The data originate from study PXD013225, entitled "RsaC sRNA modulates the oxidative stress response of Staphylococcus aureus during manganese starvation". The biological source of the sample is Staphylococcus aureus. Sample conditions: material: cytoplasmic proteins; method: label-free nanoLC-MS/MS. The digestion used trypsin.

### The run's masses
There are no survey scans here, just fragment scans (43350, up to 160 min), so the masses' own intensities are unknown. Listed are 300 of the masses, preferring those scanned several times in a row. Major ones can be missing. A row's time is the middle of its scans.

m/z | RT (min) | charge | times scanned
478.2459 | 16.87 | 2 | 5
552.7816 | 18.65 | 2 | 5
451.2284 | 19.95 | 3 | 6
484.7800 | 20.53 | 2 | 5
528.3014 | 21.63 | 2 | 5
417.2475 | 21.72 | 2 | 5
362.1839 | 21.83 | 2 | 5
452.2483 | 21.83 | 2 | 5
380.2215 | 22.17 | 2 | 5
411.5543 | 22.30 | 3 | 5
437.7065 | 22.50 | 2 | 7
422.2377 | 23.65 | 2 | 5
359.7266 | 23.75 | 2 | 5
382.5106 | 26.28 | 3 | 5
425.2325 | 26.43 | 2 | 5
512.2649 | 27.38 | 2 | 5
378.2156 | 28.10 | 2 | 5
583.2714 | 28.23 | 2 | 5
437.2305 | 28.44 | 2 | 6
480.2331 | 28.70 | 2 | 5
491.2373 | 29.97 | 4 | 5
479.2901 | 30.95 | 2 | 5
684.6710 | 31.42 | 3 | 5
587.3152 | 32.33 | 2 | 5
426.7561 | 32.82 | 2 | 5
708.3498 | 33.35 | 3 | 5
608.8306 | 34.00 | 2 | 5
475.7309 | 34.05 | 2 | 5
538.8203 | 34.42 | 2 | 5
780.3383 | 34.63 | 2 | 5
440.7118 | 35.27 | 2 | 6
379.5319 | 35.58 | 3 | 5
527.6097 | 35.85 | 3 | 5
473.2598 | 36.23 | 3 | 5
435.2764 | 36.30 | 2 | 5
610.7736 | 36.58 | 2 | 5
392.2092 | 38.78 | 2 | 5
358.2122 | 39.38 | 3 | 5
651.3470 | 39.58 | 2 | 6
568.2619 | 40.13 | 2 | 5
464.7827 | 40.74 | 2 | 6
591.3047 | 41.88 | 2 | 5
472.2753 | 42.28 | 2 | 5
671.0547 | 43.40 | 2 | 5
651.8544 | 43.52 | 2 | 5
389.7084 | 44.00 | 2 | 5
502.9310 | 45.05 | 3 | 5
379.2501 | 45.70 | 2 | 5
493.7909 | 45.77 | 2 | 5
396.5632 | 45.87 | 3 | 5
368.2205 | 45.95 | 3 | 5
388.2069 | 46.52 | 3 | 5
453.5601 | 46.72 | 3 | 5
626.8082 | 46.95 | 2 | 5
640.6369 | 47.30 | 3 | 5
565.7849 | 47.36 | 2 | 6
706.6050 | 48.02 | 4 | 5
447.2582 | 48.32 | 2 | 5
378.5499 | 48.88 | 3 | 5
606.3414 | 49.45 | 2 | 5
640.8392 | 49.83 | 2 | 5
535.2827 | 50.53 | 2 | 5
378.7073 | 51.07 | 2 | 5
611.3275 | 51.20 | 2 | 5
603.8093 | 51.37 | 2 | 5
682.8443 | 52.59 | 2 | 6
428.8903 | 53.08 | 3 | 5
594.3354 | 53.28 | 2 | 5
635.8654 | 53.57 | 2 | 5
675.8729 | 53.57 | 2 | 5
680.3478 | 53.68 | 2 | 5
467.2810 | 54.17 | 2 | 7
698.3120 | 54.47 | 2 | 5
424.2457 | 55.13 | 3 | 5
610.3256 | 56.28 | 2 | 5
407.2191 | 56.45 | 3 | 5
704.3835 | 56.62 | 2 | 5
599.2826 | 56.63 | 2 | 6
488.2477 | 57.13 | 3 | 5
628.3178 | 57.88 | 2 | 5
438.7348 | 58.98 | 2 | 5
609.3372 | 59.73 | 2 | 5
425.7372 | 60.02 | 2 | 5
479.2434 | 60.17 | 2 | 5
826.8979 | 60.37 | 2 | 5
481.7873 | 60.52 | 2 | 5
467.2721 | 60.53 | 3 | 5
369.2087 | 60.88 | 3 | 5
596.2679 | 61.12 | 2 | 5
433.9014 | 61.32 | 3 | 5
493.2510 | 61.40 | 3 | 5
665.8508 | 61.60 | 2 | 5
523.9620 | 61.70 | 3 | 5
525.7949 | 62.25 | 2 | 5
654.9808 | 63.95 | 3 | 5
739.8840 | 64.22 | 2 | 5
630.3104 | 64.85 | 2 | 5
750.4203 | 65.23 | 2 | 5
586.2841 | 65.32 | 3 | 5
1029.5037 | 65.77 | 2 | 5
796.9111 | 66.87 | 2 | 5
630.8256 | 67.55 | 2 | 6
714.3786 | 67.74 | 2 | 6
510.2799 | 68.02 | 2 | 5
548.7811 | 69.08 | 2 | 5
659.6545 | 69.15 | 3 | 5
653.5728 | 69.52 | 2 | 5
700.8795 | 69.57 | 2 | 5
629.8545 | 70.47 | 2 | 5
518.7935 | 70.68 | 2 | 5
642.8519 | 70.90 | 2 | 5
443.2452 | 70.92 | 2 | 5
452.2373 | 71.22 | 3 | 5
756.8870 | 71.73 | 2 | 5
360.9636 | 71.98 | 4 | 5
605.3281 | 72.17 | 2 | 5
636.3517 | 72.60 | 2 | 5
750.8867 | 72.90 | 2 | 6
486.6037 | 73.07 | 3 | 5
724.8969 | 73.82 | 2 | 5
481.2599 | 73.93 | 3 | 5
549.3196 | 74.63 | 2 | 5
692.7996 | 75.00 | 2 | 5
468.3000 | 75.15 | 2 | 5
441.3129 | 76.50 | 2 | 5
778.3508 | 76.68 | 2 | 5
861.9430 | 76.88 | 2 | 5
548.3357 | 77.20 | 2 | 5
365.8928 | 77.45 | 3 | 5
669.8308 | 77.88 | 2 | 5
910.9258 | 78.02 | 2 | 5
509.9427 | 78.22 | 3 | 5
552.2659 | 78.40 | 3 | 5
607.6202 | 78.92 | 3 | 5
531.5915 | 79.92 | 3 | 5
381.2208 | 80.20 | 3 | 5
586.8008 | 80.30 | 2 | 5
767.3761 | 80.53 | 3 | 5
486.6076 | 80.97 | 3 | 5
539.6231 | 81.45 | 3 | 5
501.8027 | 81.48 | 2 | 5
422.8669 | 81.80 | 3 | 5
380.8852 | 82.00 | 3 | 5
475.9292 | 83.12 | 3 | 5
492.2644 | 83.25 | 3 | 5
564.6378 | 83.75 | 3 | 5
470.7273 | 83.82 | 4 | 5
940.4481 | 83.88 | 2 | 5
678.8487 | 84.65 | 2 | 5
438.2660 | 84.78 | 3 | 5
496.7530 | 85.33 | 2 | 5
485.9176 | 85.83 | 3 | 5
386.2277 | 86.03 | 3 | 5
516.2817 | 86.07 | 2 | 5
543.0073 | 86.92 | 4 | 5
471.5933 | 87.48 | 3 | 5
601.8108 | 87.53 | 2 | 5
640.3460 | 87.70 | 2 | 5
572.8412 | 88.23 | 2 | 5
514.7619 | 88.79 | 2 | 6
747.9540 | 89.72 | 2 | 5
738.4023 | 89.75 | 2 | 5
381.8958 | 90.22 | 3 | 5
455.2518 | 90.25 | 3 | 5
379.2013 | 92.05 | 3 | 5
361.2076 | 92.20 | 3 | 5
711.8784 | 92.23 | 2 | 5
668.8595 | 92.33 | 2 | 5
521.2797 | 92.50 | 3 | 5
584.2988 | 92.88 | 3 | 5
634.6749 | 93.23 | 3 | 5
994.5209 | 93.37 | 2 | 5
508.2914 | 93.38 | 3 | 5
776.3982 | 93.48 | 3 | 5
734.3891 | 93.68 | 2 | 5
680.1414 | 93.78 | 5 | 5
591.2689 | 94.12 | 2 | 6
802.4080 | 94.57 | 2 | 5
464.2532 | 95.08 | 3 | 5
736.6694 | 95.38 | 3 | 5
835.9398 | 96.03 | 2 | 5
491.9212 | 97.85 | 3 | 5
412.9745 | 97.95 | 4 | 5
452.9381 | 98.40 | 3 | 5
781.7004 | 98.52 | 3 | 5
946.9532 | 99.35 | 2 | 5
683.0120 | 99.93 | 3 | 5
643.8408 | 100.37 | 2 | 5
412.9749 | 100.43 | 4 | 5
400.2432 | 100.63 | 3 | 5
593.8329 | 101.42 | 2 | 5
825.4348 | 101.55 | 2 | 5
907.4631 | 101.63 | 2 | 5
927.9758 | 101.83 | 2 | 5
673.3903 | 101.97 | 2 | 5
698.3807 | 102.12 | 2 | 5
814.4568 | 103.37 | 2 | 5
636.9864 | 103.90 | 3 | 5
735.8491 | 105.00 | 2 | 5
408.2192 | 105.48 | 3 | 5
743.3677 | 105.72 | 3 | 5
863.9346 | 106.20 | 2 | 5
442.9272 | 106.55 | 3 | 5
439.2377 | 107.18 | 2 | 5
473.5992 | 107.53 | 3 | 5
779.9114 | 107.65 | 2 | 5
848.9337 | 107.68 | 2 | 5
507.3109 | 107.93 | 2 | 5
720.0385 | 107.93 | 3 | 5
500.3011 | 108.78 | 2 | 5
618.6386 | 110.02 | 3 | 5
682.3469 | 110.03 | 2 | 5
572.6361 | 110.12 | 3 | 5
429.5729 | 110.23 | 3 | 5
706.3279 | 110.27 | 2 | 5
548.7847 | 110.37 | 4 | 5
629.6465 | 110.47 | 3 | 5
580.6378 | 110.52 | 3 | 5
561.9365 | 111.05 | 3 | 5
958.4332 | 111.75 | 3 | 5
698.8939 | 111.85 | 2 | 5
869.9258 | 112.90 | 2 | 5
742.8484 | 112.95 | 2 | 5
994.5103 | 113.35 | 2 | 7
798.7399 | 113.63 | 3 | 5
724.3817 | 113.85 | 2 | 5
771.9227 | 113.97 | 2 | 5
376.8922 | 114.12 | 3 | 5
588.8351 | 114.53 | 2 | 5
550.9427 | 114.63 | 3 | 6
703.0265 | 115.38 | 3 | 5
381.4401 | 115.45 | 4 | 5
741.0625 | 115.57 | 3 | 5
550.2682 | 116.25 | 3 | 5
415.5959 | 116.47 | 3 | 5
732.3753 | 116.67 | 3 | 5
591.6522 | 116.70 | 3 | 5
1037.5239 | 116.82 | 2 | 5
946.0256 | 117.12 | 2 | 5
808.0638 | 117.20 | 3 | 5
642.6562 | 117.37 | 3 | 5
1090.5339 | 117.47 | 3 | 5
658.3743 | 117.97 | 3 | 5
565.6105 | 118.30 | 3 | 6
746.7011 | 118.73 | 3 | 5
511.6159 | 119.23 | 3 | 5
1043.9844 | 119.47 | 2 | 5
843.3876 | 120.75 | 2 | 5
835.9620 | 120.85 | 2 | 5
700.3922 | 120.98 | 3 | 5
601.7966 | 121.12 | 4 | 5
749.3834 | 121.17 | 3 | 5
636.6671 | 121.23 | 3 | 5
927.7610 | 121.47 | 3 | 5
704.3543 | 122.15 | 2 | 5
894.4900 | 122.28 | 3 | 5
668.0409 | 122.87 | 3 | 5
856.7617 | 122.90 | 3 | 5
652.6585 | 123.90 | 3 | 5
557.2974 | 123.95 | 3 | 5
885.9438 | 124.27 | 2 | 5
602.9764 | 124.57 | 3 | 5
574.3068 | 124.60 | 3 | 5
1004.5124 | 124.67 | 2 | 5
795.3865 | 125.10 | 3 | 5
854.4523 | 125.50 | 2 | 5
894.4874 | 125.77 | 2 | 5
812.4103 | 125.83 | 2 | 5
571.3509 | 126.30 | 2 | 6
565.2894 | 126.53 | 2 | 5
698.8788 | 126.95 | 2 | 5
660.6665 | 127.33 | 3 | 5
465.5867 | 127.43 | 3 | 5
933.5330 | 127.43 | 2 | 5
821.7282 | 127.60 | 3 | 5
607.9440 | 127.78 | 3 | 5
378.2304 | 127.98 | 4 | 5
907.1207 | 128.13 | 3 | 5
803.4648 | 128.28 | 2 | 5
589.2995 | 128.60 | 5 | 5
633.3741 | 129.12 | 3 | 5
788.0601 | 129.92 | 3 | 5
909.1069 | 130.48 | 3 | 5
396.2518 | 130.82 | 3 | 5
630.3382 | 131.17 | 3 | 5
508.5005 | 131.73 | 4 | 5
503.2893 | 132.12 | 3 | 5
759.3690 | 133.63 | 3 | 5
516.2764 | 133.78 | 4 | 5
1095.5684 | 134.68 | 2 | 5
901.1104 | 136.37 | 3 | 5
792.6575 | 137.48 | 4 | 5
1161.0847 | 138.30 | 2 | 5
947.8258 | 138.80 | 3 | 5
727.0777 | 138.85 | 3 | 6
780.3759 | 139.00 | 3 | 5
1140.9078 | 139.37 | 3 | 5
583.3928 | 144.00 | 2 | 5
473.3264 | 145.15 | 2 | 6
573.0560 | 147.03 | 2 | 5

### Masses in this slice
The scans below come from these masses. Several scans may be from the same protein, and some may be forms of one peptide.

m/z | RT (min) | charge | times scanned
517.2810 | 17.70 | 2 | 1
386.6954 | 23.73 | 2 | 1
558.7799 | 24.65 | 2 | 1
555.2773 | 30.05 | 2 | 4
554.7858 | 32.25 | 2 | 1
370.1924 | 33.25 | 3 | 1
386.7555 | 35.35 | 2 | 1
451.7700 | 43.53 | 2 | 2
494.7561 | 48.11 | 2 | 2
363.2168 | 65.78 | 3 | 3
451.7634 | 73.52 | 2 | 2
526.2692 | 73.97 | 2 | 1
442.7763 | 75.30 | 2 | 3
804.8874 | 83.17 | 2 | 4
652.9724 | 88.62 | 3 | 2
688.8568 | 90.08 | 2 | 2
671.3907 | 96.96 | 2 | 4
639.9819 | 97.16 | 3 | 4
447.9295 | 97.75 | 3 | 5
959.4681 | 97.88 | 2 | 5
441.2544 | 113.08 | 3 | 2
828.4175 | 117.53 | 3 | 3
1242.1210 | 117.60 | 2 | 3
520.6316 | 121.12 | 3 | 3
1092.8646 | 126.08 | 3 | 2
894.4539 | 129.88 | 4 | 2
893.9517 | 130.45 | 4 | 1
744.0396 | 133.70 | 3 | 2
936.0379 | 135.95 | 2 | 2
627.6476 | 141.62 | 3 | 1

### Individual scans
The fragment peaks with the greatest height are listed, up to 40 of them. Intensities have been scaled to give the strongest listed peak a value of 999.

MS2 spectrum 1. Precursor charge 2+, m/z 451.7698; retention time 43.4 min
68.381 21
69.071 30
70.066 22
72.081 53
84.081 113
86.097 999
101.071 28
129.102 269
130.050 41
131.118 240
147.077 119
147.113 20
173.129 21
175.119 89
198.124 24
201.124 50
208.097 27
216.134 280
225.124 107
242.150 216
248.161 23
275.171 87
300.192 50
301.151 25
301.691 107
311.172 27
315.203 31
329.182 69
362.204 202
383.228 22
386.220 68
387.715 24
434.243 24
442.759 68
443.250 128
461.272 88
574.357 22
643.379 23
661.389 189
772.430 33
ID: IQSLVSKQ (confidence 99%)
Identified fragments: L/I immonium at 86.10, int(SK) at 216.13, b2 at 242.15, y3 at 362.20, y6 at 661.39, y1 at 147.08, K-NH3 immonium at 84.08, b2-NH3 at 225.12, y4 at 461.27, y2 at 275.17, b3 at 329.18, y7-H2O^2 at 386.22, prec-H2O^2 at 442.76, V immonium at 72.08, int(SLV) at 300.19, int(SL) at 201.12, y1-NH3 at 130.05, int(VSK) at 315.20, Q immonium at 101.07, b3-H2O at 311.17, int(SK-H2O) at 198.12, y6-H2O at 643.38, y5 at 574.36, int(SL-CO) at 173.13

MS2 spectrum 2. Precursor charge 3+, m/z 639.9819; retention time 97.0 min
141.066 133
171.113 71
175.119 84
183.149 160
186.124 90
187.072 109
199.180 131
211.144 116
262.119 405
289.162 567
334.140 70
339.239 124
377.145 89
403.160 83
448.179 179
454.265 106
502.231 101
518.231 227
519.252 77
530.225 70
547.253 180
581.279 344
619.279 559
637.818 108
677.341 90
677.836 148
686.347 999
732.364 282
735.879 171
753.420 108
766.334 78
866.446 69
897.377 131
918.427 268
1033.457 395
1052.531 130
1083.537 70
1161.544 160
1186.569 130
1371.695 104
ID: ADFNVPLKDGEITNDNR (confidence 99%)
Identified fragments: y12^2 at 686.35, y2 at 289.16, y5 at 619.28, int(FN) at 262.12, y9 at 1033.46, y10^2 at 581.28, y6 at 732.36, y8 at 918.43, y4 at 518.23, b5 at 547.25, b4 at 448.18, y13^2 at 735.88, int(PL-CO) at 183.15, y10 at 1161.54, y12-NH3^2 at 677.84, b11 at 1186.57, int(PLK) at 339.24, int(PL) at 211.14, b2 at 187.07, y11^2 at 637.82, int(PLKD) at 454.27, y12 at 1371.70, y12-H2O^2 at 677.34, int(DFN) at 377.15, y1 at 175.12, b5-NH3 at 530.23, b3 at 334.14, y15^2 at 866.45

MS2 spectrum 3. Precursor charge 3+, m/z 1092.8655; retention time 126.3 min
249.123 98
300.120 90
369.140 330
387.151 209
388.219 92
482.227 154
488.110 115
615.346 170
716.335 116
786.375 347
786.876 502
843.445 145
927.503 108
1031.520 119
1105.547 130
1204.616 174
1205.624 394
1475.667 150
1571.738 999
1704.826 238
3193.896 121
ID: EFSNDAKITVVPSDSIPADQEGMDIGPNTVK as its M+2 isotope (confidence 60%)
Identified fragments: y15 at 1571.74, b15-H2O^2 at 786.88, b11 isotope at 1205.62, y15^2 at 786.38, int(PSDS) at 387.15, b11 at 1204.62, y6 at 615.35, y8 at 843.45, b10 at 1105.55, y10 at 1031.52, a2 at 249.12, int(PSD) at 300.12

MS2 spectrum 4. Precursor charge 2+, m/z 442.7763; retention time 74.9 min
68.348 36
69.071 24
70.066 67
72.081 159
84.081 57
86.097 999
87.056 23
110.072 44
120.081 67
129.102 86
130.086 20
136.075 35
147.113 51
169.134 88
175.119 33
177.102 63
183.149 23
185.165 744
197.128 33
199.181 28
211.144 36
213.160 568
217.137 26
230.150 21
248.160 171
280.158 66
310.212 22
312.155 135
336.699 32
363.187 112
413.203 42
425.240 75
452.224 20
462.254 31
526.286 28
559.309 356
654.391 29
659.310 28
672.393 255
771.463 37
ID: IVLPVDTK (confidence 99%)
Identified fragments: L/I immonium at 86.10, a2 at 185.17, b2 at 213.16, y5 at 559.31, y6 at 672.39, y2 at 248.16, V immonium at 72.08, int(PVD) at 312.16, y3 at 363.19, int(PV-CO) at 169.13, y1-H2O at 129.10, int(LPVD) at 425.24, P immonium at 70.07, y5^2 at 280.16, K-NH3 immonium at 84.08, y1 at 147.11, int(PVDT) at 413.20, y7 at 771.46, int(LP) at 211.14, int(PV) at 197.13, y6^2 at 336.70, y4 at 462.25, int(LP-CO) at 183.15, int(VLP) at 310.21, y2-H2O at 230.15, y1-NH3 at 130.09

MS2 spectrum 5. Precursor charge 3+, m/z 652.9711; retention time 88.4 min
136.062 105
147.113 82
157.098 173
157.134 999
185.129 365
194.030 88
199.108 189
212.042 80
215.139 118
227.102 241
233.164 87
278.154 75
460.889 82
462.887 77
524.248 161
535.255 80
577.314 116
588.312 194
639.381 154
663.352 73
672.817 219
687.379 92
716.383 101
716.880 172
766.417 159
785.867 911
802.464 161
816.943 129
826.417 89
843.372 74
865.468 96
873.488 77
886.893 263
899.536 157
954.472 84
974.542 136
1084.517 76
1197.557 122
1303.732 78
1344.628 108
ID: ALSDPEFNEQYKEQMK (confidence 99%)
Identified fragments: a2 at 157.13, y12^2 at 785.87, b2 at 185.13, y14^2 at 886.89, int(PE) at 227.10, y10^2 at 672.82, int(PE-CO) at 199.11, y9 at 1197.56, y10 at 1344.63, y6 at 826.42, y7 at 954.47, y1 at 147.11, y4 at 535.26, y2 at 278.15, y13^2 at 843.37, y5 at 663.35

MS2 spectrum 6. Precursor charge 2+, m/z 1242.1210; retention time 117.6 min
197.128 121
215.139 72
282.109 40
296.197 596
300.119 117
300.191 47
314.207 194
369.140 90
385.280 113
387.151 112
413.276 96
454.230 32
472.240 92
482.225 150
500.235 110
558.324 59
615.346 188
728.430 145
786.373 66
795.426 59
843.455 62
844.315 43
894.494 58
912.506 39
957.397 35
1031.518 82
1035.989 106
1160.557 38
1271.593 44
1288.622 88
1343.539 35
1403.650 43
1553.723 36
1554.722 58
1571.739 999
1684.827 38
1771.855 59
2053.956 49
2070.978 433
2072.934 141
ID: ITVVPSDSIPADQEGMDIGPNTVK (confidence 99%)
Identified fragments: y15 at 1571.74, b3-H2O at 296.20, y20 at 2070.98, b3 at 314.21, y6 at 615.35, y7 at 728.43, b2-H2O at 197.13, int(PSD) at 300.12, a4 at 385.28, int(PSDS) at 387.15, int(PSDSI) at 500.24, y20^2 at 1035.99, b4 at 413.28, y12 at 1288.62, y10 at 1031.52, b2 at 215.14, y15^2 at 786.37, y8 at 843.46, y17 at 1771.86, y5 at 558.32, b9-H2O at 894.49, y15-NH3 at 1554.72, y20-NH3 at 2053.96, int(TVV) at 300.19, y12-NH3 at 1271.59, y13 at 1403.65, int(PSD-H2O) at 282.11, b9 at 912.51, y11 at 1160.56, y16 at 1684.83, y15-H2O at 1553.72

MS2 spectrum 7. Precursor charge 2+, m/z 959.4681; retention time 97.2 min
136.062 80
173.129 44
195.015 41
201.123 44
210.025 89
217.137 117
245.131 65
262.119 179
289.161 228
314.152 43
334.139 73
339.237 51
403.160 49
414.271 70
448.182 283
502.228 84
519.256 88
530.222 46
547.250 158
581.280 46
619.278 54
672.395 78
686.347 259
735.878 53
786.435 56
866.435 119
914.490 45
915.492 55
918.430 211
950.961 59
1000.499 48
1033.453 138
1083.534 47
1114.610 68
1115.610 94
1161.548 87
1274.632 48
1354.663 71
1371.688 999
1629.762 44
The same neutral mass as scan 2, in a different charge state and at about the same time. The peaks in common include that scan's y8, y9, y10, y10^2, y12, y12^2, y13^2 and y15^2.
ID: ADFNVPLKDGEITNDNR (confidence 99%)
Identified fragments: y12 at 1371.69, b4 at 448.18, y12^2 at 686.35, y2 at 289.16, y8 at 918.43, int(FN) at 262.12, b5 at 547.25, y9 at 1033.45, y15^2 at 866.44, a5 at 519.26, y10 at 1161.55, b3 at 334.14, y12-NH3 at 1354.66, prec-NH3^2 at 950.96, y5 at 619.28, y13^2 at 735.88, int(PLK) at 339.24, y11 at 1274.63, b9 at 1000.50, b5-NH3 at 530.22, y10^2 at 581.28, b15 at 1629.76

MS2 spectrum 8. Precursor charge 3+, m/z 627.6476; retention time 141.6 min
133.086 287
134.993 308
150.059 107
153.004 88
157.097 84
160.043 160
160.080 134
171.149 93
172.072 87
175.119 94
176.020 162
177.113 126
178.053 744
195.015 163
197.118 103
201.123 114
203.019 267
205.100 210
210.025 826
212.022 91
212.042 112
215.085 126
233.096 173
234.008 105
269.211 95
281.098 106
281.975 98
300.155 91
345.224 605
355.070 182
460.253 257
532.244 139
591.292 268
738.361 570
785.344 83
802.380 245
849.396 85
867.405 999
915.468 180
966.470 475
ID: MTVAEVGNIVEFMDGLR (confidence 99%)
Identified fragments: y7 at 867.41, y3 at 345.22, y6 at 738.36, y8 at 966.47, y5 at 591.29, y4 at 460.25, b8 at 802.38, a2 at 205.10, b9 at 915.47, b2 at 233.10, b5 at 532.24, b2-H2O at 215.09, int(TV) at 201.12, y1 at 175.12, int(VAE) at 300.16, int(GN) at 172.07, y7-H2O at 849.40, int(VG) at 157.10, b8-NH3 at 785.34

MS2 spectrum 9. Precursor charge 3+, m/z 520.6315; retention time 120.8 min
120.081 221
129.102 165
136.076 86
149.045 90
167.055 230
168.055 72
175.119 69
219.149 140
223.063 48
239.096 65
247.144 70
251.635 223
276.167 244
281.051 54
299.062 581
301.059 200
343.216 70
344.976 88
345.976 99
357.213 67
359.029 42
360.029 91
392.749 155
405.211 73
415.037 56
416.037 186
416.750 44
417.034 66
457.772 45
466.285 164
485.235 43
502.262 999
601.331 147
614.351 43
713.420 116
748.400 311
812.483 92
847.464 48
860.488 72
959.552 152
ID: KLDKEVVFVPETR (confidence 99%)
Identified fragments: y4 at 502.26, y6 at 748.40, y2 at 276.17, y4^2 at 251.64, F immonium at 120.08, b8 at 959.55, y5 at 601.33, int(VF-CO) at 219.15, b6 at 713.42, b7 at 812.48, y3 at 405.21, int(VF) at 247.14, y1 at 175.12, b3 at 357.21, y7 at 847.46, y4-NH3 at 485.24, b5 at 614.35

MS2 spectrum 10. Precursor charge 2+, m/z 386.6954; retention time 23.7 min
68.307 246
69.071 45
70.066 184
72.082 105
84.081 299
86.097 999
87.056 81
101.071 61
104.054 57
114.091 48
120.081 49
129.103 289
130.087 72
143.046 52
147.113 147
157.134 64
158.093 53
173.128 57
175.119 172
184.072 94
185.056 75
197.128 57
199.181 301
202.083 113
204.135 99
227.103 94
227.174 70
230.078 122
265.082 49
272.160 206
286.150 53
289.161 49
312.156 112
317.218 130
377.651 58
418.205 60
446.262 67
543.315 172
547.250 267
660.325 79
ID: NDPELGK (confidence 99%)
Identified fragments: L/I immonium at 86.10, K-NH3 immonium at 84.08, y1-H2O at 129.10, y5^2 at 272.16, P immonium at 70.07, y5 at 543.32, y1 at 147.11, y3 at 317.22, b2 at 230.08, a2 at 202.08, y2 at 204.14, int(PE) at 227.10, a1 at 87.06, y1-NH3 at 130.09, y4 at 446.26

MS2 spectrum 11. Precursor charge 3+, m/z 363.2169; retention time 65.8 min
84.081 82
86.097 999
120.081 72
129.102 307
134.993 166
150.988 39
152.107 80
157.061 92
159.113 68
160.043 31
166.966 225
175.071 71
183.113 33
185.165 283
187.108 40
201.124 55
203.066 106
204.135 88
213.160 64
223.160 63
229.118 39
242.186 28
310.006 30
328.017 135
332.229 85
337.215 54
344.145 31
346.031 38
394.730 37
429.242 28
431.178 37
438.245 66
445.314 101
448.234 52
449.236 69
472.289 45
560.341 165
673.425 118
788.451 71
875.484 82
ID: IVSDLDLKGK (confidence 99%)
Identified fragments: L/I immonium at 86.10, y1-H2O at 129.10, a2 at 185.17, y5 at 560.34, y6 at 673.43, int(SD) at 203.07, y4 at 445.31, y2 at 204.14, y3 at 332.23, y8 at 875.48, K-NH3 immonium at 84.08, int(SD-CO) at 175.07, y7 at 788.45, y8^2 at 438.25, b2 at 213.16, y4^2 at 223.16, int(DL-CO) at 201.12, y6^2 at 337.22, y2-NH3 at 187.11, int(DL) at 229.12, int(SDLD) at 431.18, y7^2 at 394.73, int(DLD) at 344.15, int(LK) at 242.19, y8-H2O^2 at 429.24

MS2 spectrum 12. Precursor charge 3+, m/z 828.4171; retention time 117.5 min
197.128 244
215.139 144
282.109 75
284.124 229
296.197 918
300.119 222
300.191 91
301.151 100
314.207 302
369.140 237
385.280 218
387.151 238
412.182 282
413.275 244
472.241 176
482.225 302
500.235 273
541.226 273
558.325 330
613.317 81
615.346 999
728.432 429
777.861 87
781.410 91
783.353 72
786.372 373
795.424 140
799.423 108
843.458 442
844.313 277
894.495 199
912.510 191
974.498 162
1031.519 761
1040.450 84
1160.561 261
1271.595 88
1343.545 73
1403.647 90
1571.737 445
The same neutral mass as scan 6, at another charge and at about the same time. Recurring here: scan 6's y6, y7, y8, y10, y11, y13, y15 and y15^2.
ID: ITVVPSDSIPADQEGMDIGPNTVK (confidence 99%)
Identified fragments: y6 at 615.35, b3-H2O at 296.20, y10 at 1031.52, y15 at 1571.74, y8 at 843.46, y7 at 728.43, y15^2 at 786.37, y5 at 558.33, b3 at 314.21, int(PADQ) at 412.18, int(PADQE) at 541.23, int(PSDSI) at 500.24, y11 at 1160.56, b2-H2O at 197.13, b4 at 413.28, int(PSDS) at 387.15, int(PAD) at 284.12, int(PSD) at 300.12, a4 at 385.28, b9-H2O at 894.50, b9 at 912.51, y9 at 974.50, b2 at 215.14, b8 at 799.42, b8-H2O at 781.41, int(TVV) at 300.19, y13 at 1403.65, y12-NH3 at 1271.60, y15-NH3^2 at 777.86, int(PSD-H2O) at 282.11

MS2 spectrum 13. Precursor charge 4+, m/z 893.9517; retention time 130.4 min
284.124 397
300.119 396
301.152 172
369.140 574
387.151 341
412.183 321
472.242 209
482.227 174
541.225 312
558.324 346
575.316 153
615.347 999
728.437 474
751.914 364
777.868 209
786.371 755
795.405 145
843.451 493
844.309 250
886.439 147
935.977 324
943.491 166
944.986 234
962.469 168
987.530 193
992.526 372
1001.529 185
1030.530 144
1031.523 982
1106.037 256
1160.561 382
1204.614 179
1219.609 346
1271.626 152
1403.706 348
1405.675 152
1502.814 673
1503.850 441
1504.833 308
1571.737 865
Compared with scan 12, this peptide measures about 1089.55 Da heavier. Recurring here: that scan's y5, y6, y7, y8, y10, y11, y15 and y15^2. Moved by the same mass: that scan's b4 to 1502.81 (b14 here).
ID: VAKEFSNDAKITVVPSDSIPADQEGMDIGPNTVK (confidence 90%)
Identified fragments: y6 at 615.35, y10 at 1031.52, y15 at 1571.74, y15^2 at 786.37, b14 at 1502.81, y8 at 843.45, y7 at 728.44, int(PAD) at 284.12, int(PSD) at 300.12, y11 at 1160.56, b19-H2O^2 at 992.53, b14^2 at 751.91, y5 at 558.32, int(PSDS) at 387.15, b18-H2O^2 at 935.98, int(PADQ) at 412.18, int(PADQE) at 541.23, b18^2 at 944.99, y15-NH3^2 at 777.87, b19^2 at 1001.53, b9 at 962.47, b5 at 575.32, b24^2 at 1271.63, y17^2 at 886.44

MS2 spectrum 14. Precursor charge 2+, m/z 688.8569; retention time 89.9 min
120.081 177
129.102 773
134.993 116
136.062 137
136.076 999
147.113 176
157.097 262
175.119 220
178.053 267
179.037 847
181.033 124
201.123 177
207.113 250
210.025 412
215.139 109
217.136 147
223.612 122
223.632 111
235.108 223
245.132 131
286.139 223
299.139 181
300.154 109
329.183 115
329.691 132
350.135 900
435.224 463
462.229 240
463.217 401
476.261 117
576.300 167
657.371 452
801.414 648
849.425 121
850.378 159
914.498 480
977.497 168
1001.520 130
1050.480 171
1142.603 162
ID: YADIIIPEGGSNK (confidence 99%)
Identified fragments: Y immonium at 136.08, b3 at 350.14, y1-H2O at 129.10, y8 at 801.41, y9 at 914.50, a4 at 435.22, b4 at 463.22, a2 at 207.11, y5 at 462.23, b2 at 235.11, y1 at 147.11, b5 at 576.30, y11 at 1142.60, int(ADI) at 300.15

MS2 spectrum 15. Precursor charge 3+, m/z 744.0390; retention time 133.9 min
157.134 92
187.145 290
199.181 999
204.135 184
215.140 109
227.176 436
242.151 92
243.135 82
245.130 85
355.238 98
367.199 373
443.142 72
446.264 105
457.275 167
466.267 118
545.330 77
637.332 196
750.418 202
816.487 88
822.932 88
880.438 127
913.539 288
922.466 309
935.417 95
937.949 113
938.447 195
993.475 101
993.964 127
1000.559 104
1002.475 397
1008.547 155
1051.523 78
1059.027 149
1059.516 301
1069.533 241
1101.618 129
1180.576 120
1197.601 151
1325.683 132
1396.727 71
ID: ILEDDTFAKQFGDLGNVYGK (confidence 99%)
Identified fragments: a2 at 199.18, b2 at 227.18, y18^2 at 1002.48, y3 at 367.20, y9 at 922.47, y10 at 1069.53, y7 at 750.42, y6 at 637.33, y17^2 isotope at 938.45, y2 at 204.14, y11 at 1197.60, y19^2 at 1059.03, y12 at 1325.68, y18-NH3^2 at 993.96, y16^2 at 880.44, y11-NH3 at 1180.58, y4 at 466.27, y17^2 at 937.95, int(LE-CO) at 215.14, y18-H2O^2 at 993.48, y15^2 at 822.93, int(LE) at 243.14, y10-H2O at 1051.52, y13 at 1396.73

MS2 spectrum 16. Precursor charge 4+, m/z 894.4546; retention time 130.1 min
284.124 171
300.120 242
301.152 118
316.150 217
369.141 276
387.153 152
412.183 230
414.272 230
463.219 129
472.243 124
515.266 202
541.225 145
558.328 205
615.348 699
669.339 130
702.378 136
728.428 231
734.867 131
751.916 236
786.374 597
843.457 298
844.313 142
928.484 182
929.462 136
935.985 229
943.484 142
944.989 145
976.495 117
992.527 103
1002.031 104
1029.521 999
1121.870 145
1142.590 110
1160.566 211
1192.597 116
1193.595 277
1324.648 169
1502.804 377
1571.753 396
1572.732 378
ID: VAKEFSNDAKITVVPSDSIPADQEGMDIGPNTVK as its M+2 isotope (confidence 90%)
Identified fragments: y6 at 615.35, y15^2 at 786.37, y15 at 1571.75, b14 at 1502.80, y8 at 843.46, int(PSD) at 300.12, b14^2 at 751.92, y7 at 728.43, int(PADQ) at 412.18, int(AKIT) at 414.27, b18-H2O^2 at 935.99, int(DSI) at 316.15, y11 at 1160.57, y5 at 558.33, int(PAD) at 284.12, int(PSDS) at 387.15, int(PADQE) at 541.23, b18^2 at 944.99, b13^2 at 702.38, b19-H2O^2 at 992.53

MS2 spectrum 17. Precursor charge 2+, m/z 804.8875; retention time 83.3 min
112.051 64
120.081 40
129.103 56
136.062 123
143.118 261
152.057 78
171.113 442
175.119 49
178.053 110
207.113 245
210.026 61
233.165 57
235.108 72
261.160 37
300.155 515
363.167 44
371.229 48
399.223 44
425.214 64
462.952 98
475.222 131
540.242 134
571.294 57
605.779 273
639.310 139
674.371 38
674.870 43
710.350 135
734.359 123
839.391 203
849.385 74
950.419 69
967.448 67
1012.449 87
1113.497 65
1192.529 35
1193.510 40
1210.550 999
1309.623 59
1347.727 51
ID: AVEVPTYDYASHTR (confidence 99%)
Identified fragments: y10 at 1210.55, b3 at 300.16, b2 at 171.11, y10^2 at 605.78, a2 at 143.12, int(YA-CO) at 207.11, y6 at 734.36, y8 at 1012.45, y7 at 849.39, int(YA) at 235.11, y9 at 1113.50, y11 at 1309.62, y5 at 571.29, y1 at 175.12, a4 at 371.23, b4 at 399.22, y10-H2O at 1192.53

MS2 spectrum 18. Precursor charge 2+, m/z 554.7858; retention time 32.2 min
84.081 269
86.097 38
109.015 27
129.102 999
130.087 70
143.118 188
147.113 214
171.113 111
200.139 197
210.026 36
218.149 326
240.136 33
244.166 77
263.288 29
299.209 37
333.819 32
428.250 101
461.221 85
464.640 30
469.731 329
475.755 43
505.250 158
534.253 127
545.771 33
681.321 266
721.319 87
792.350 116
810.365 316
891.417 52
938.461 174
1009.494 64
ID: VAKEFSNDAK (confidence 99%)
Identified fragments: y1-H2O at 129.10, y8^2 at 469.73, y2 at 218.15, y7 at 810.37, K-NH3 immonium at 84.08, y6 at 681.32, y1 at 147.11, y2-H2O at 200.14, a2 at 143.12, y8 at 938.46, y9^2 at 505.25, y5 at 534.25, y7-H2O at 792.35, b2 at 171.11, b4 at 428.25, y8-NH3^2 at 461.22, y1-NH3 at 130.09, y9 at 1009.49, b8 at 891.42, b3 at 299.21

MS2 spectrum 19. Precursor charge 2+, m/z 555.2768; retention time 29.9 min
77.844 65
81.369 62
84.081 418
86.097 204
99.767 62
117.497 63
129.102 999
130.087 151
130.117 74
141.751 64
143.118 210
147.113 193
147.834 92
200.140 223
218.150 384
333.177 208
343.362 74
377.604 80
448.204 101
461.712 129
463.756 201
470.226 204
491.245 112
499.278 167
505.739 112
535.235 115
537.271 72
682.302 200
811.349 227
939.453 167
Compared with scan 18, this peptide measures about 0.98 Da heavier. Shared peaks include that scan's y1 and y2. Shifted by that mass, divided by the ion's charge: scan 18's y5 to 535.24, y6 to 682.30, y7 to 811.35, y8 to 939.45, y8^2 to 470.23.
ID: VAKEFSN[Deamidated]DAK (confidence 99%)
Identified fragments: y1-H2O at 129.10, K-NH3 immonium at 84.08, y2 at 218.15, y7 at 811.35, y2-H2O at 200.14, a2 at 143.12, y3 at 333.18, y8^2 at 470.23, y6 at 682.30, y1 at 147.11, y8 at 939.45, y1-NH3 at 130.09, y8-NH3^2 at 461.71, y5 at 535.24, y9^2 at 505.74, y4 at 448.20

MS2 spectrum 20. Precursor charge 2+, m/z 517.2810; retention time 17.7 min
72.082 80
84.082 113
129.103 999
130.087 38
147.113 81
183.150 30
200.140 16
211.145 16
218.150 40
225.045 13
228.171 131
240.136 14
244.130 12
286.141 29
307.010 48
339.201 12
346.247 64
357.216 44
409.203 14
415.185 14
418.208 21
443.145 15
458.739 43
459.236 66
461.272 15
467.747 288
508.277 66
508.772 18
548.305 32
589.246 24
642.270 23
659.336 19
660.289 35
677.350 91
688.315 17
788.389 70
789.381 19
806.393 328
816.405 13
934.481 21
ID: VKEESDKAK (confidence 99%)
Identified fragments: y1-H2O at 129.10, y7 at 806.39, y8^2 at 467.75, b2 at 228.17, K-NH3 immonium at 84.08, y6 at 677.35, y1 at 147.11, V immonium at 72.08, y7-H2O at 788.39, y8-NH3^2 at 459.24, prec-H2O^2 at 508.28, y3 at 346.25, b3 at 357.22, y8-H2O^2 at 458.74, y2 at 218.15, y1-NH3 at 130.09, y5 at 548.31, y8 at 934.48, y6-H2O at 659.34, prec-NH3^2 at 508.77, b6 at 688.32, b2-NH3 at 211.15, y2-H2O at 200.14, y4 at 461.27, b7 at 816.41, b3-H2O at 339.20, int(DK) at 244.13

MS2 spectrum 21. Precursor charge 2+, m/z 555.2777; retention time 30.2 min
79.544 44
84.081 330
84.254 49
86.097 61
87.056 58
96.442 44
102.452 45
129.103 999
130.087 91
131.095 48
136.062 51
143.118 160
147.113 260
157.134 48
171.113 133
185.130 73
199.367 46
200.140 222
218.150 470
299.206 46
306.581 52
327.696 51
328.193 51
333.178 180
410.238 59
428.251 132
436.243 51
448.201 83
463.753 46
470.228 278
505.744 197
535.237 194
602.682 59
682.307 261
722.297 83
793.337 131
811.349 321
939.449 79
Same precursor as scan 19 and at about the same time. Recurring here: scan 19's y3, y4, y5, y6, y7, y8, y8^2 and y9^2.
ID: VAKEFSN[Deamidated]DAK (confidence 99%)
Identified fragments: y1-H2O at 129.10, y2 at 218.15, K-NH3 immonium at 84.08, y7 at 811.35, y8^2 at 470.23, y6 at 682.31, y1 at 147.11, y2-H2O at 200.14, y9^2 at 505.74, y5 at 535.24, y3 at 333.18, a2 at 143.12, b2 at 171.11, b4 at 428.25, y7-H2O at 793.34, y1-NH3 at 130.09, y4 at 448.20, y8 at 939.45, b4-H2O at 410.24, b3 at 299.21

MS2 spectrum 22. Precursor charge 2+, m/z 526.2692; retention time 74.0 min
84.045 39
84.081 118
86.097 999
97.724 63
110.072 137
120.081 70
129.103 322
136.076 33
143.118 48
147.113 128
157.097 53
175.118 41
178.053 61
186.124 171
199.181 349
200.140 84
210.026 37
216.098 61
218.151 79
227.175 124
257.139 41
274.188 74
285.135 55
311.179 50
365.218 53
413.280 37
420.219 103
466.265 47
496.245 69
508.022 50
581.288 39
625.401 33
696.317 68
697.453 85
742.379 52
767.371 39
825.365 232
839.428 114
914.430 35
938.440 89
Against scan 15, this peptide measures about 1178.57 Da lighter. The peaks in common include that scan's b2. Moved by the same mass: that scan's y12 to 147.11 (y1 here), y13 to 218.15 (y2 here).
ID: ILEDDTFAK (confidence 99%)
Identified fragments: L/I immonium at 86.10, a2 at 199.18, y1-H2O at 129.10, y7 at 825.37, y1 at 147.11, b2 at 227.18, K-NH3 immonium at 84.08, y8 at 938.44, y2-H2O at 200.14, y2 at 218.15, F immonium at 120.08, y6 at 696.32, y3 at 365.22, y4 at 466.27, y5 at 581.29, E-H2O immonium at 84.05

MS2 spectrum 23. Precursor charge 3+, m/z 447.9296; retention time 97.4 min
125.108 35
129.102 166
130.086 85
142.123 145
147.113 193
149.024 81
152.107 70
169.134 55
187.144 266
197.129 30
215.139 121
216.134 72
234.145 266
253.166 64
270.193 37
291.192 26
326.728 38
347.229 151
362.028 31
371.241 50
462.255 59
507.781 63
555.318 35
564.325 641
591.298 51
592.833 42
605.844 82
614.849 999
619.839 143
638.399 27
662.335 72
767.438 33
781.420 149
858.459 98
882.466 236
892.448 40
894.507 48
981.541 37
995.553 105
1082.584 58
ID: LTLRPVAEDLSK (confidence 99%)
Identified fragments: y11^2 at 614.85, y10^2 at 564.33, a2 at 187.14, y2 at 234.15, y1 at 147.11, y1-H2O at 129.10, y3 at 347.23, b2 at 215.14, b9 at 995.55, y8 at 858.46, y1-NH3 at 130.09, y11-H2O^2 at 605.84, y2-H2O at 216.13, y6 at 662.34, y9^2 at 507.78, y4 at 462.26, y5 at 591.30, int(TLR) at 371.24, int(LR) at 270.19, y10-H2O^2 at 555.32, b2-H2O at 197.13, b5^2 at 291.19

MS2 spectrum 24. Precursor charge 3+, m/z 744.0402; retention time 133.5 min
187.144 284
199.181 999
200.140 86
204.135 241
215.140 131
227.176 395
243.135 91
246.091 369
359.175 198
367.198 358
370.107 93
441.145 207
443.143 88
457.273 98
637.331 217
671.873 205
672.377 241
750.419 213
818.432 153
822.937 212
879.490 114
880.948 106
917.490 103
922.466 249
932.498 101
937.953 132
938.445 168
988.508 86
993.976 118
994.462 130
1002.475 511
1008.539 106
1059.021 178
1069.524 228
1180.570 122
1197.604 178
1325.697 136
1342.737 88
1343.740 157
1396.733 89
The same precursor as scan 15 and at about the same time. Shared peaks include that scan's y10, y11, y12, y13, y15^2, y17^2, y18^2 and y19^2.
ID: ILEDDTFAKQFGDLGNVYGK (confidence 99%)
Identified fragments: a2 at 199.18, y18^2 at 1002.48, b2 at 227.18, y3 at 367.20, y9 at 922.47, y2 at 204.14, y10 at 1069.52, y6 at 637.33, y7 at 750.42, y15^2 at 822.94, y19^2 at 1059.02, y11 at 1197.60, y12 at 1325.70, y17^2 at 937.95, int(LE-CO) at 215.14, y11-NH3 at 1180.57, y18-NH3^2 at 993.98, int(LE) at 243.14, y13 at 1396.73, int(AK) at 200.14

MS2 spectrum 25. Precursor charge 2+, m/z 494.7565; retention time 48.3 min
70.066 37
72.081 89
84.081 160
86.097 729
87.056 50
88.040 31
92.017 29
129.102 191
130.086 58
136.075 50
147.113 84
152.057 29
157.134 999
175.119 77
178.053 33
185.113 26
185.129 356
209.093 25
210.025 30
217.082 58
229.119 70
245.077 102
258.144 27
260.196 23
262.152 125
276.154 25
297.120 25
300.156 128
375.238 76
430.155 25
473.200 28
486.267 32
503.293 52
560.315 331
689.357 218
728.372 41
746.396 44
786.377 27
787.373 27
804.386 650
ID: ALDEGQISR (confidence 99%)
Identified fragments: a2 at 157.13, L/I immonium at 86.10, y7 at 804.39, b2 at 185.13, y5 at 560.32, y6 at 689.36, b3 at 300.16, y2 at 262.15, int(DE) at 245.08, y1 at 175.12, y3 at 375.24, int(LD) at 229.12, int(DE-CO) at 217.08, y4 at 503.29, y4-NH3 at 486.27, D immonium at 88.04, y7-H2O isotope at 787.37, y7-H2O at 786.38, int(DEGQ) at 430.16

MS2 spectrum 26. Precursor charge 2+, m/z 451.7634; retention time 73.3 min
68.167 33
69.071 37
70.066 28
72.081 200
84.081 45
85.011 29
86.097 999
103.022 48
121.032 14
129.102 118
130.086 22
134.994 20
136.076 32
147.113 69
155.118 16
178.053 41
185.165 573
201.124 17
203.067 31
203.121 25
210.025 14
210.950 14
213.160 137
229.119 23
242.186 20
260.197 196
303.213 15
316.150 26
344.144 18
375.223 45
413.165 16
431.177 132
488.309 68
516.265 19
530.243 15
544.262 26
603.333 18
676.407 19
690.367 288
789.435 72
Compared with scan 11, the neutral mass is about 185.12 Da lighter. The peaks in common include scan 11's b2. Shifted by that mass: scan 11's y3 to 147.11 (y1 here), y4 to 260.20 (y2 here), y5 to 375.22 (y3 here), y6 to 488.31 (y4 here), y7 to 603.33 (y5 here).
ID: IVSDLDLK (confidence 99%)
Identified fragments: L/I immonium at 86.10, a2 at 185.17, y6 at 690.37, V immonium at 72.08, y2 at 260.20, b2 at 213.16, int(SDLD) at 431.18, y1-H2O at 129.10, y7 at 789.44, y1 at 147.11, y4 at 488.31, y3 at 375.22, K-NH3 immonium at 84.08, int(SD) at 203.07, int(SDL) at 316.15, int(DL) at 229.12, y1-NH3 at 130.09, y2-H2O at 242.19, int(DLD) at 344.14, y5 at 603.33, int(DL-CO) at 201.12

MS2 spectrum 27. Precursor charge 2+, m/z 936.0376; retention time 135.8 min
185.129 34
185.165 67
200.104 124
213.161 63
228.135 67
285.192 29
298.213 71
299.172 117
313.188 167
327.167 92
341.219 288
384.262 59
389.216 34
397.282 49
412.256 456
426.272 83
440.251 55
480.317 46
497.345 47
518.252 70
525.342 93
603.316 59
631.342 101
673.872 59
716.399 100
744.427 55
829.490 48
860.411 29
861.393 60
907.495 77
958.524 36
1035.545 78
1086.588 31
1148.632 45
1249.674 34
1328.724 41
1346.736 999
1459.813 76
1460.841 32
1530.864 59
ID: IVQALPTIQYIIEQGGK (confidence 99%)
Identified fragments: y12 at 1346.74, b4 at 412.26, b3 at 341.22, int(QAL) at 313.19, int(QA) at 200.10, int(VQA) at 299.17, y6 at 631.34, int(PTIQYI) at 716.40, b5 at 525.34, y9 at 1035.55, y8 at 907.50, y13 at 1459.81, int(VQ) at 228.14, a2 at 185.17, b2 at 213.16, y12^2 at 673.87, a4 at 384.26, y14 at 1530.86, int(PTIQY) at 603.32, int(PTIQ) at 440.25, y7 at 744.43, a5 at 497.35, y10 at 1148.63, y12-H2O at 1328.72, y11 at 1249.67, y4 at 389.22, int(AL) at 185.13

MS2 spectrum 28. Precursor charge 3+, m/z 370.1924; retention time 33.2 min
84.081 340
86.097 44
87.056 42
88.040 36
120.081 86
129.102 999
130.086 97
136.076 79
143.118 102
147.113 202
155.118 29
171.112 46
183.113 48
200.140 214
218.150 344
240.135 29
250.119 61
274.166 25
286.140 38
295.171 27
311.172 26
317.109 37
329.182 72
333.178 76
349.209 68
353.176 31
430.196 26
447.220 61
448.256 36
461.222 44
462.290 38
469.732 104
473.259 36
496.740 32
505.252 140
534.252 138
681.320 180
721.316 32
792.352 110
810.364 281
Same neutral mass as scan 18, in a different charge state. Shared peaks include scan 18's b2, y1, y2, y5, y6, y7, y8^2 and y9^2.
ID: VAKEFSNDAK (confidence 99%)
Identified fragments: y1-H2O at 129.10, y2 at 218.15, K-NH3 immonium at 84.08, y7 at 810.36, y2-H2O at 200.14, y1 at 147.11, y6 at 681.32, y9^2 at 505.25, y5 at 534.25, y7-H2O at 792.35, y8^2 at 469.73, a2 at 143.12, y1-NH3 at 130.09, F immonium at 120.08, y3 at 333.18, int(AKE) at 329.18, y4 at 447.22, b2 at 171.11, y8-NH3^2 at 461.22, N immonium at 87.06, int(SND) at 317.11, D immonium at 88.04, y9-NH3^2 at 496.74, int(AKE-H2O) at 311.17, y4-NH3 at 430.20

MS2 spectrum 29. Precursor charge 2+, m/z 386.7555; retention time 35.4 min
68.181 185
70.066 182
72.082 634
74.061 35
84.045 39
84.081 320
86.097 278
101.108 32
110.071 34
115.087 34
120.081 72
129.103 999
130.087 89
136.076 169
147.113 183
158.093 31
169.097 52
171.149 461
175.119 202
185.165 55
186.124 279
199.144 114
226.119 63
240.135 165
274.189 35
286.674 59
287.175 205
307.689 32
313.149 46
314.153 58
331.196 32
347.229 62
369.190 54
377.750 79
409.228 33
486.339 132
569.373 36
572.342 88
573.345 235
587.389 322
ID: GKTVLVR (confidence 95%)
Identified fragments: V immonium at 72.08, y5 at 587.39, K-NH3 immonium at 84.08, b2 at 186.12, L/I immonium at 86.10, b3 at 287.18, y1 at 175.12, y4 at 486.34, prec-H2O^2 at 377.75, b2-NH3 at 169.10, y5-H2O at 569.37, y2 at 274.19, T immonium at 74.06, K immonium at 101.11, y1-NH3 at 158.09

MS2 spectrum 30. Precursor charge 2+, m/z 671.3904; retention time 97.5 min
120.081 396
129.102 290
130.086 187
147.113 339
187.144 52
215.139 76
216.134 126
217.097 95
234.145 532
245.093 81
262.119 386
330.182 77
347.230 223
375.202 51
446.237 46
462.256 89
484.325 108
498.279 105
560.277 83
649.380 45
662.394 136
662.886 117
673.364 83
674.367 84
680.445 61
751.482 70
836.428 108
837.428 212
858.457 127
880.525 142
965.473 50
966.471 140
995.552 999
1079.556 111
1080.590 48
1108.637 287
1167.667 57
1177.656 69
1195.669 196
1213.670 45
The same neutral mass as scan 23, at another charge and at about the same time. Shared peaks include scan 23's b2, b9, y1, y2, y3, y4 and y8.
ID: LTLRPVAEDLSK (confidence 99%)
Identified fragments: b9 at 995.55, y2 at 234.15, y1 at 147.11, y1-H2O at 129.10, b10 at 1108.64, y3 at 347.23, b11 at 1195.67, y1-NH3 at 130.09, b8 at 880.53, y8 at 858.46, y2-H2O at 216.13, b4 at 484.33, b9^2 at 498.28, y4 at 462.26, b2 at 215.14, b7 at 751.48, b11-H2O at 1177.66, b6 at 680.45, a11 at 1167.67, a2 at 187.14
Looks chimeric with: FNLEYINNNAK (2+), giving b2 at 262.12, b3 at 375.20, y4 at 446.24, y5 at 560.28, y6 at 673.36, y7 at 836.43, y8 at 965.47

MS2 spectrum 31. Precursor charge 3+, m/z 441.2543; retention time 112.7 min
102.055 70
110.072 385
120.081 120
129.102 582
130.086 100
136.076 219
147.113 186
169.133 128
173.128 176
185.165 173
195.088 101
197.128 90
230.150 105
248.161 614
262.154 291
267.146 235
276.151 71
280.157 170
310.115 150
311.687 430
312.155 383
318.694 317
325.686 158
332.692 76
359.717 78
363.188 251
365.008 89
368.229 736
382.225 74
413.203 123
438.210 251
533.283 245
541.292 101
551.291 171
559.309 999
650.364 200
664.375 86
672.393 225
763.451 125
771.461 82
Compared with scan 4, this peptide measures about 437.20 Da heavier. The peaks in common include that scan's y1, y2, y3, y5, y5^2, y6 and y7. Moved by the same mass: scan 4's b2 to 650.36 (b6 here).
ID: HGDKIVLPVDTK (confidence 99%)
Identified fragments: y5 at 559.31, y2 at 248.16, y1-H2O at 129.10, H immonium at 110.07, int(PVD) at 312.16, y3 at 363.19, b4 at 438.21, b5-H2O at 533.28, b5-H2O^2 at 267.15, y6 at 672.39, b6 at 650.36, y1 at 147.11, b5 at 551.29, y5^2 at 280.16, b6^2 at 325.69, b3 at 310.12, int(PV-CO) at 169.13, b7 at 763.45, int(PVDT) at 413.20, y2-H2O at 230.15, b2 at 195.09, y1-NH3 at 130.09, int(PV) at 197.13, y7 at 771.46, b7^2 at 382.23, b5^2 at 276.15

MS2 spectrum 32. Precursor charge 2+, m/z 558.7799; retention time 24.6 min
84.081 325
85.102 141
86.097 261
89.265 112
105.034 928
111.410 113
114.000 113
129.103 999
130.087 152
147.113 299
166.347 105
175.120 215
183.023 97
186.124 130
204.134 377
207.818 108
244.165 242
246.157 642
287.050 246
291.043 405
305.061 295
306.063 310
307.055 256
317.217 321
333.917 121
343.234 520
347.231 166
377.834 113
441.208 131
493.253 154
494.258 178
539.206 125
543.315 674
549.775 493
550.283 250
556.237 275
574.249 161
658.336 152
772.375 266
Relative to scan 10, the neutral mass is about 344.17 Da heavier. Recurring here: that scan's y1, y2, y3 and y5. Shifted by that mass: scan 10's b2 to 574.25 (b5 here).
ID: ESKNDPELGK (confidence 99%)
Identified fragments: y1-H2O at 129.10, y5 at 543.32, prec-H2O^2 at 549.78, y2 at 204.13, K-NH3 immonium at 84.08, y3 at 317.22, y1 at 147.11, b5-H2O at 556.24, y7 at 772.38, L/I immonium at 86.10, y9^2 at 494.26, b5 at 574.25, y6 at 658.34, y1-NH3 at 130.09, b4-H2O at 441.21, y2-H2O at 186.12

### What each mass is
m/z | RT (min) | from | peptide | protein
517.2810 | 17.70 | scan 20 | VKEESDKAK | pgk
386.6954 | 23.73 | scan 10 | NDPELGK | pgk
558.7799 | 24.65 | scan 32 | ESKNDPELGK | pgk
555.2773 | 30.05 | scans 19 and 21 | VAKEFSN[Deamidated]DAK | pgk
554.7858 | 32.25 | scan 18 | VAKEFSNDAK | pgk
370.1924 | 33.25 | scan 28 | VAKEFSNDAK | pgk
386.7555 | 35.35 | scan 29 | GKTVLVR | pgk
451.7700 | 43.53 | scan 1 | IQSLVSKQ | udk
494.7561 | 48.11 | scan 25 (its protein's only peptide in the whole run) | ALDEGQISR | D-3-phosphoglycerate dehydrogenase (A0A641A5J3) (rests on one peptide)
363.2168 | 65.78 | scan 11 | IVSDLDLKGK | pgk
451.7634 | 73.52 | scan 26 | IVSDLDLK | pgk
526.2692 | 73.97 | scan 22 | ILEDDTFAK | thyA
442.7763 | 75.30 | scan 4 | IVLPVDTK | pgk
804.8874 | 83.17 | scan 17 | AVEVPTYDYASHTR | udk
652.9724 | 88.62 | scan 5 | ALSDPEFNEQYKEQMK | thyA
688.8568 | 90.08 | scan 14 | YADIIIPEGGSNK | udk
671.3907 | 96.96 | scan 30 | LTLRPVAEDLSK | pgk
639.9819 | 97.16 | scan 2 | ADFNVPLKDGEITNDNR | pgk
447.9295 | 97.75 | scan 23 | LTLRPVAEDLSK | pgk
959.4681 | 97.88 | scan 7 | ADFNVPLKDGEITNDNR | pgk
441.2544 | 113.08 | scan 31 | HGDKIVLPVDTK | pgk
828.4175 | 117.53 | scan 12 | ITVVPSDSIPADQEGMDIGPNTVK | pgk
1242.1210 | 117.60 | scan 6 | ITVVPSDSIPADQEGMDIGPNTVK | pgk
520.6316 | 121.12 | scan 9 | KLDKEVVFVPETR | pgk
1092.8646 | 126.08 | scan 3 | EFSNDAKITVVPSDSIPADQEGMDIGPNTVK as its M+2 isotope (uncertain) | pgk, if the peptide is right
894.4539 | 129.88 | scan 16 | VAKEFSNDAKITVVPSDSIPADQEGMDIGPNTVK as its M+2 isotope | pgk
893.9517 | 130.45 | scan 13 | VAKEFSNDAKITVVPSDSIPADQEGMDIGPNTVK | pgk
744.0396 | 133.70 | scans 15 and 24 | ILEDDTFAKQFGDLGNVYGK | thyA
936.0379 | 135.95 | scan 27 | IVQALPTIQYIIEQGGK | pgk
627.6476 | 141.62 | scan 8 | MTVAEVGNIVEFMDGLR | ykvS

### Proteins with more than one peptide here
- Scans 1, 14 and 17: 3 peptides of Uridine kinase (udk, P67410). These scans cover residues 81-94, 178-190 and 200-207 of its 207 residues.
- Scans 2, 4, 6, 7, 9, 10, 11, 12, 13, 16, 18, 19, 20, 21, 23, 26, 27, 28, 29, 30, 31 and 32: 15 peptides of Phosphoglycerate kinase (pgk, P68820). These scans cover residues 5-53, 63-96, 128-137 and 258-303 of its 396 residues. Scan 3 may belong here too.
- Scans 5, 15, 22 and 24: 3 peptides of Thymidylate synthase (thyA, P67046). These scans cover residues 111-126 and 132-151 of its 318 residues.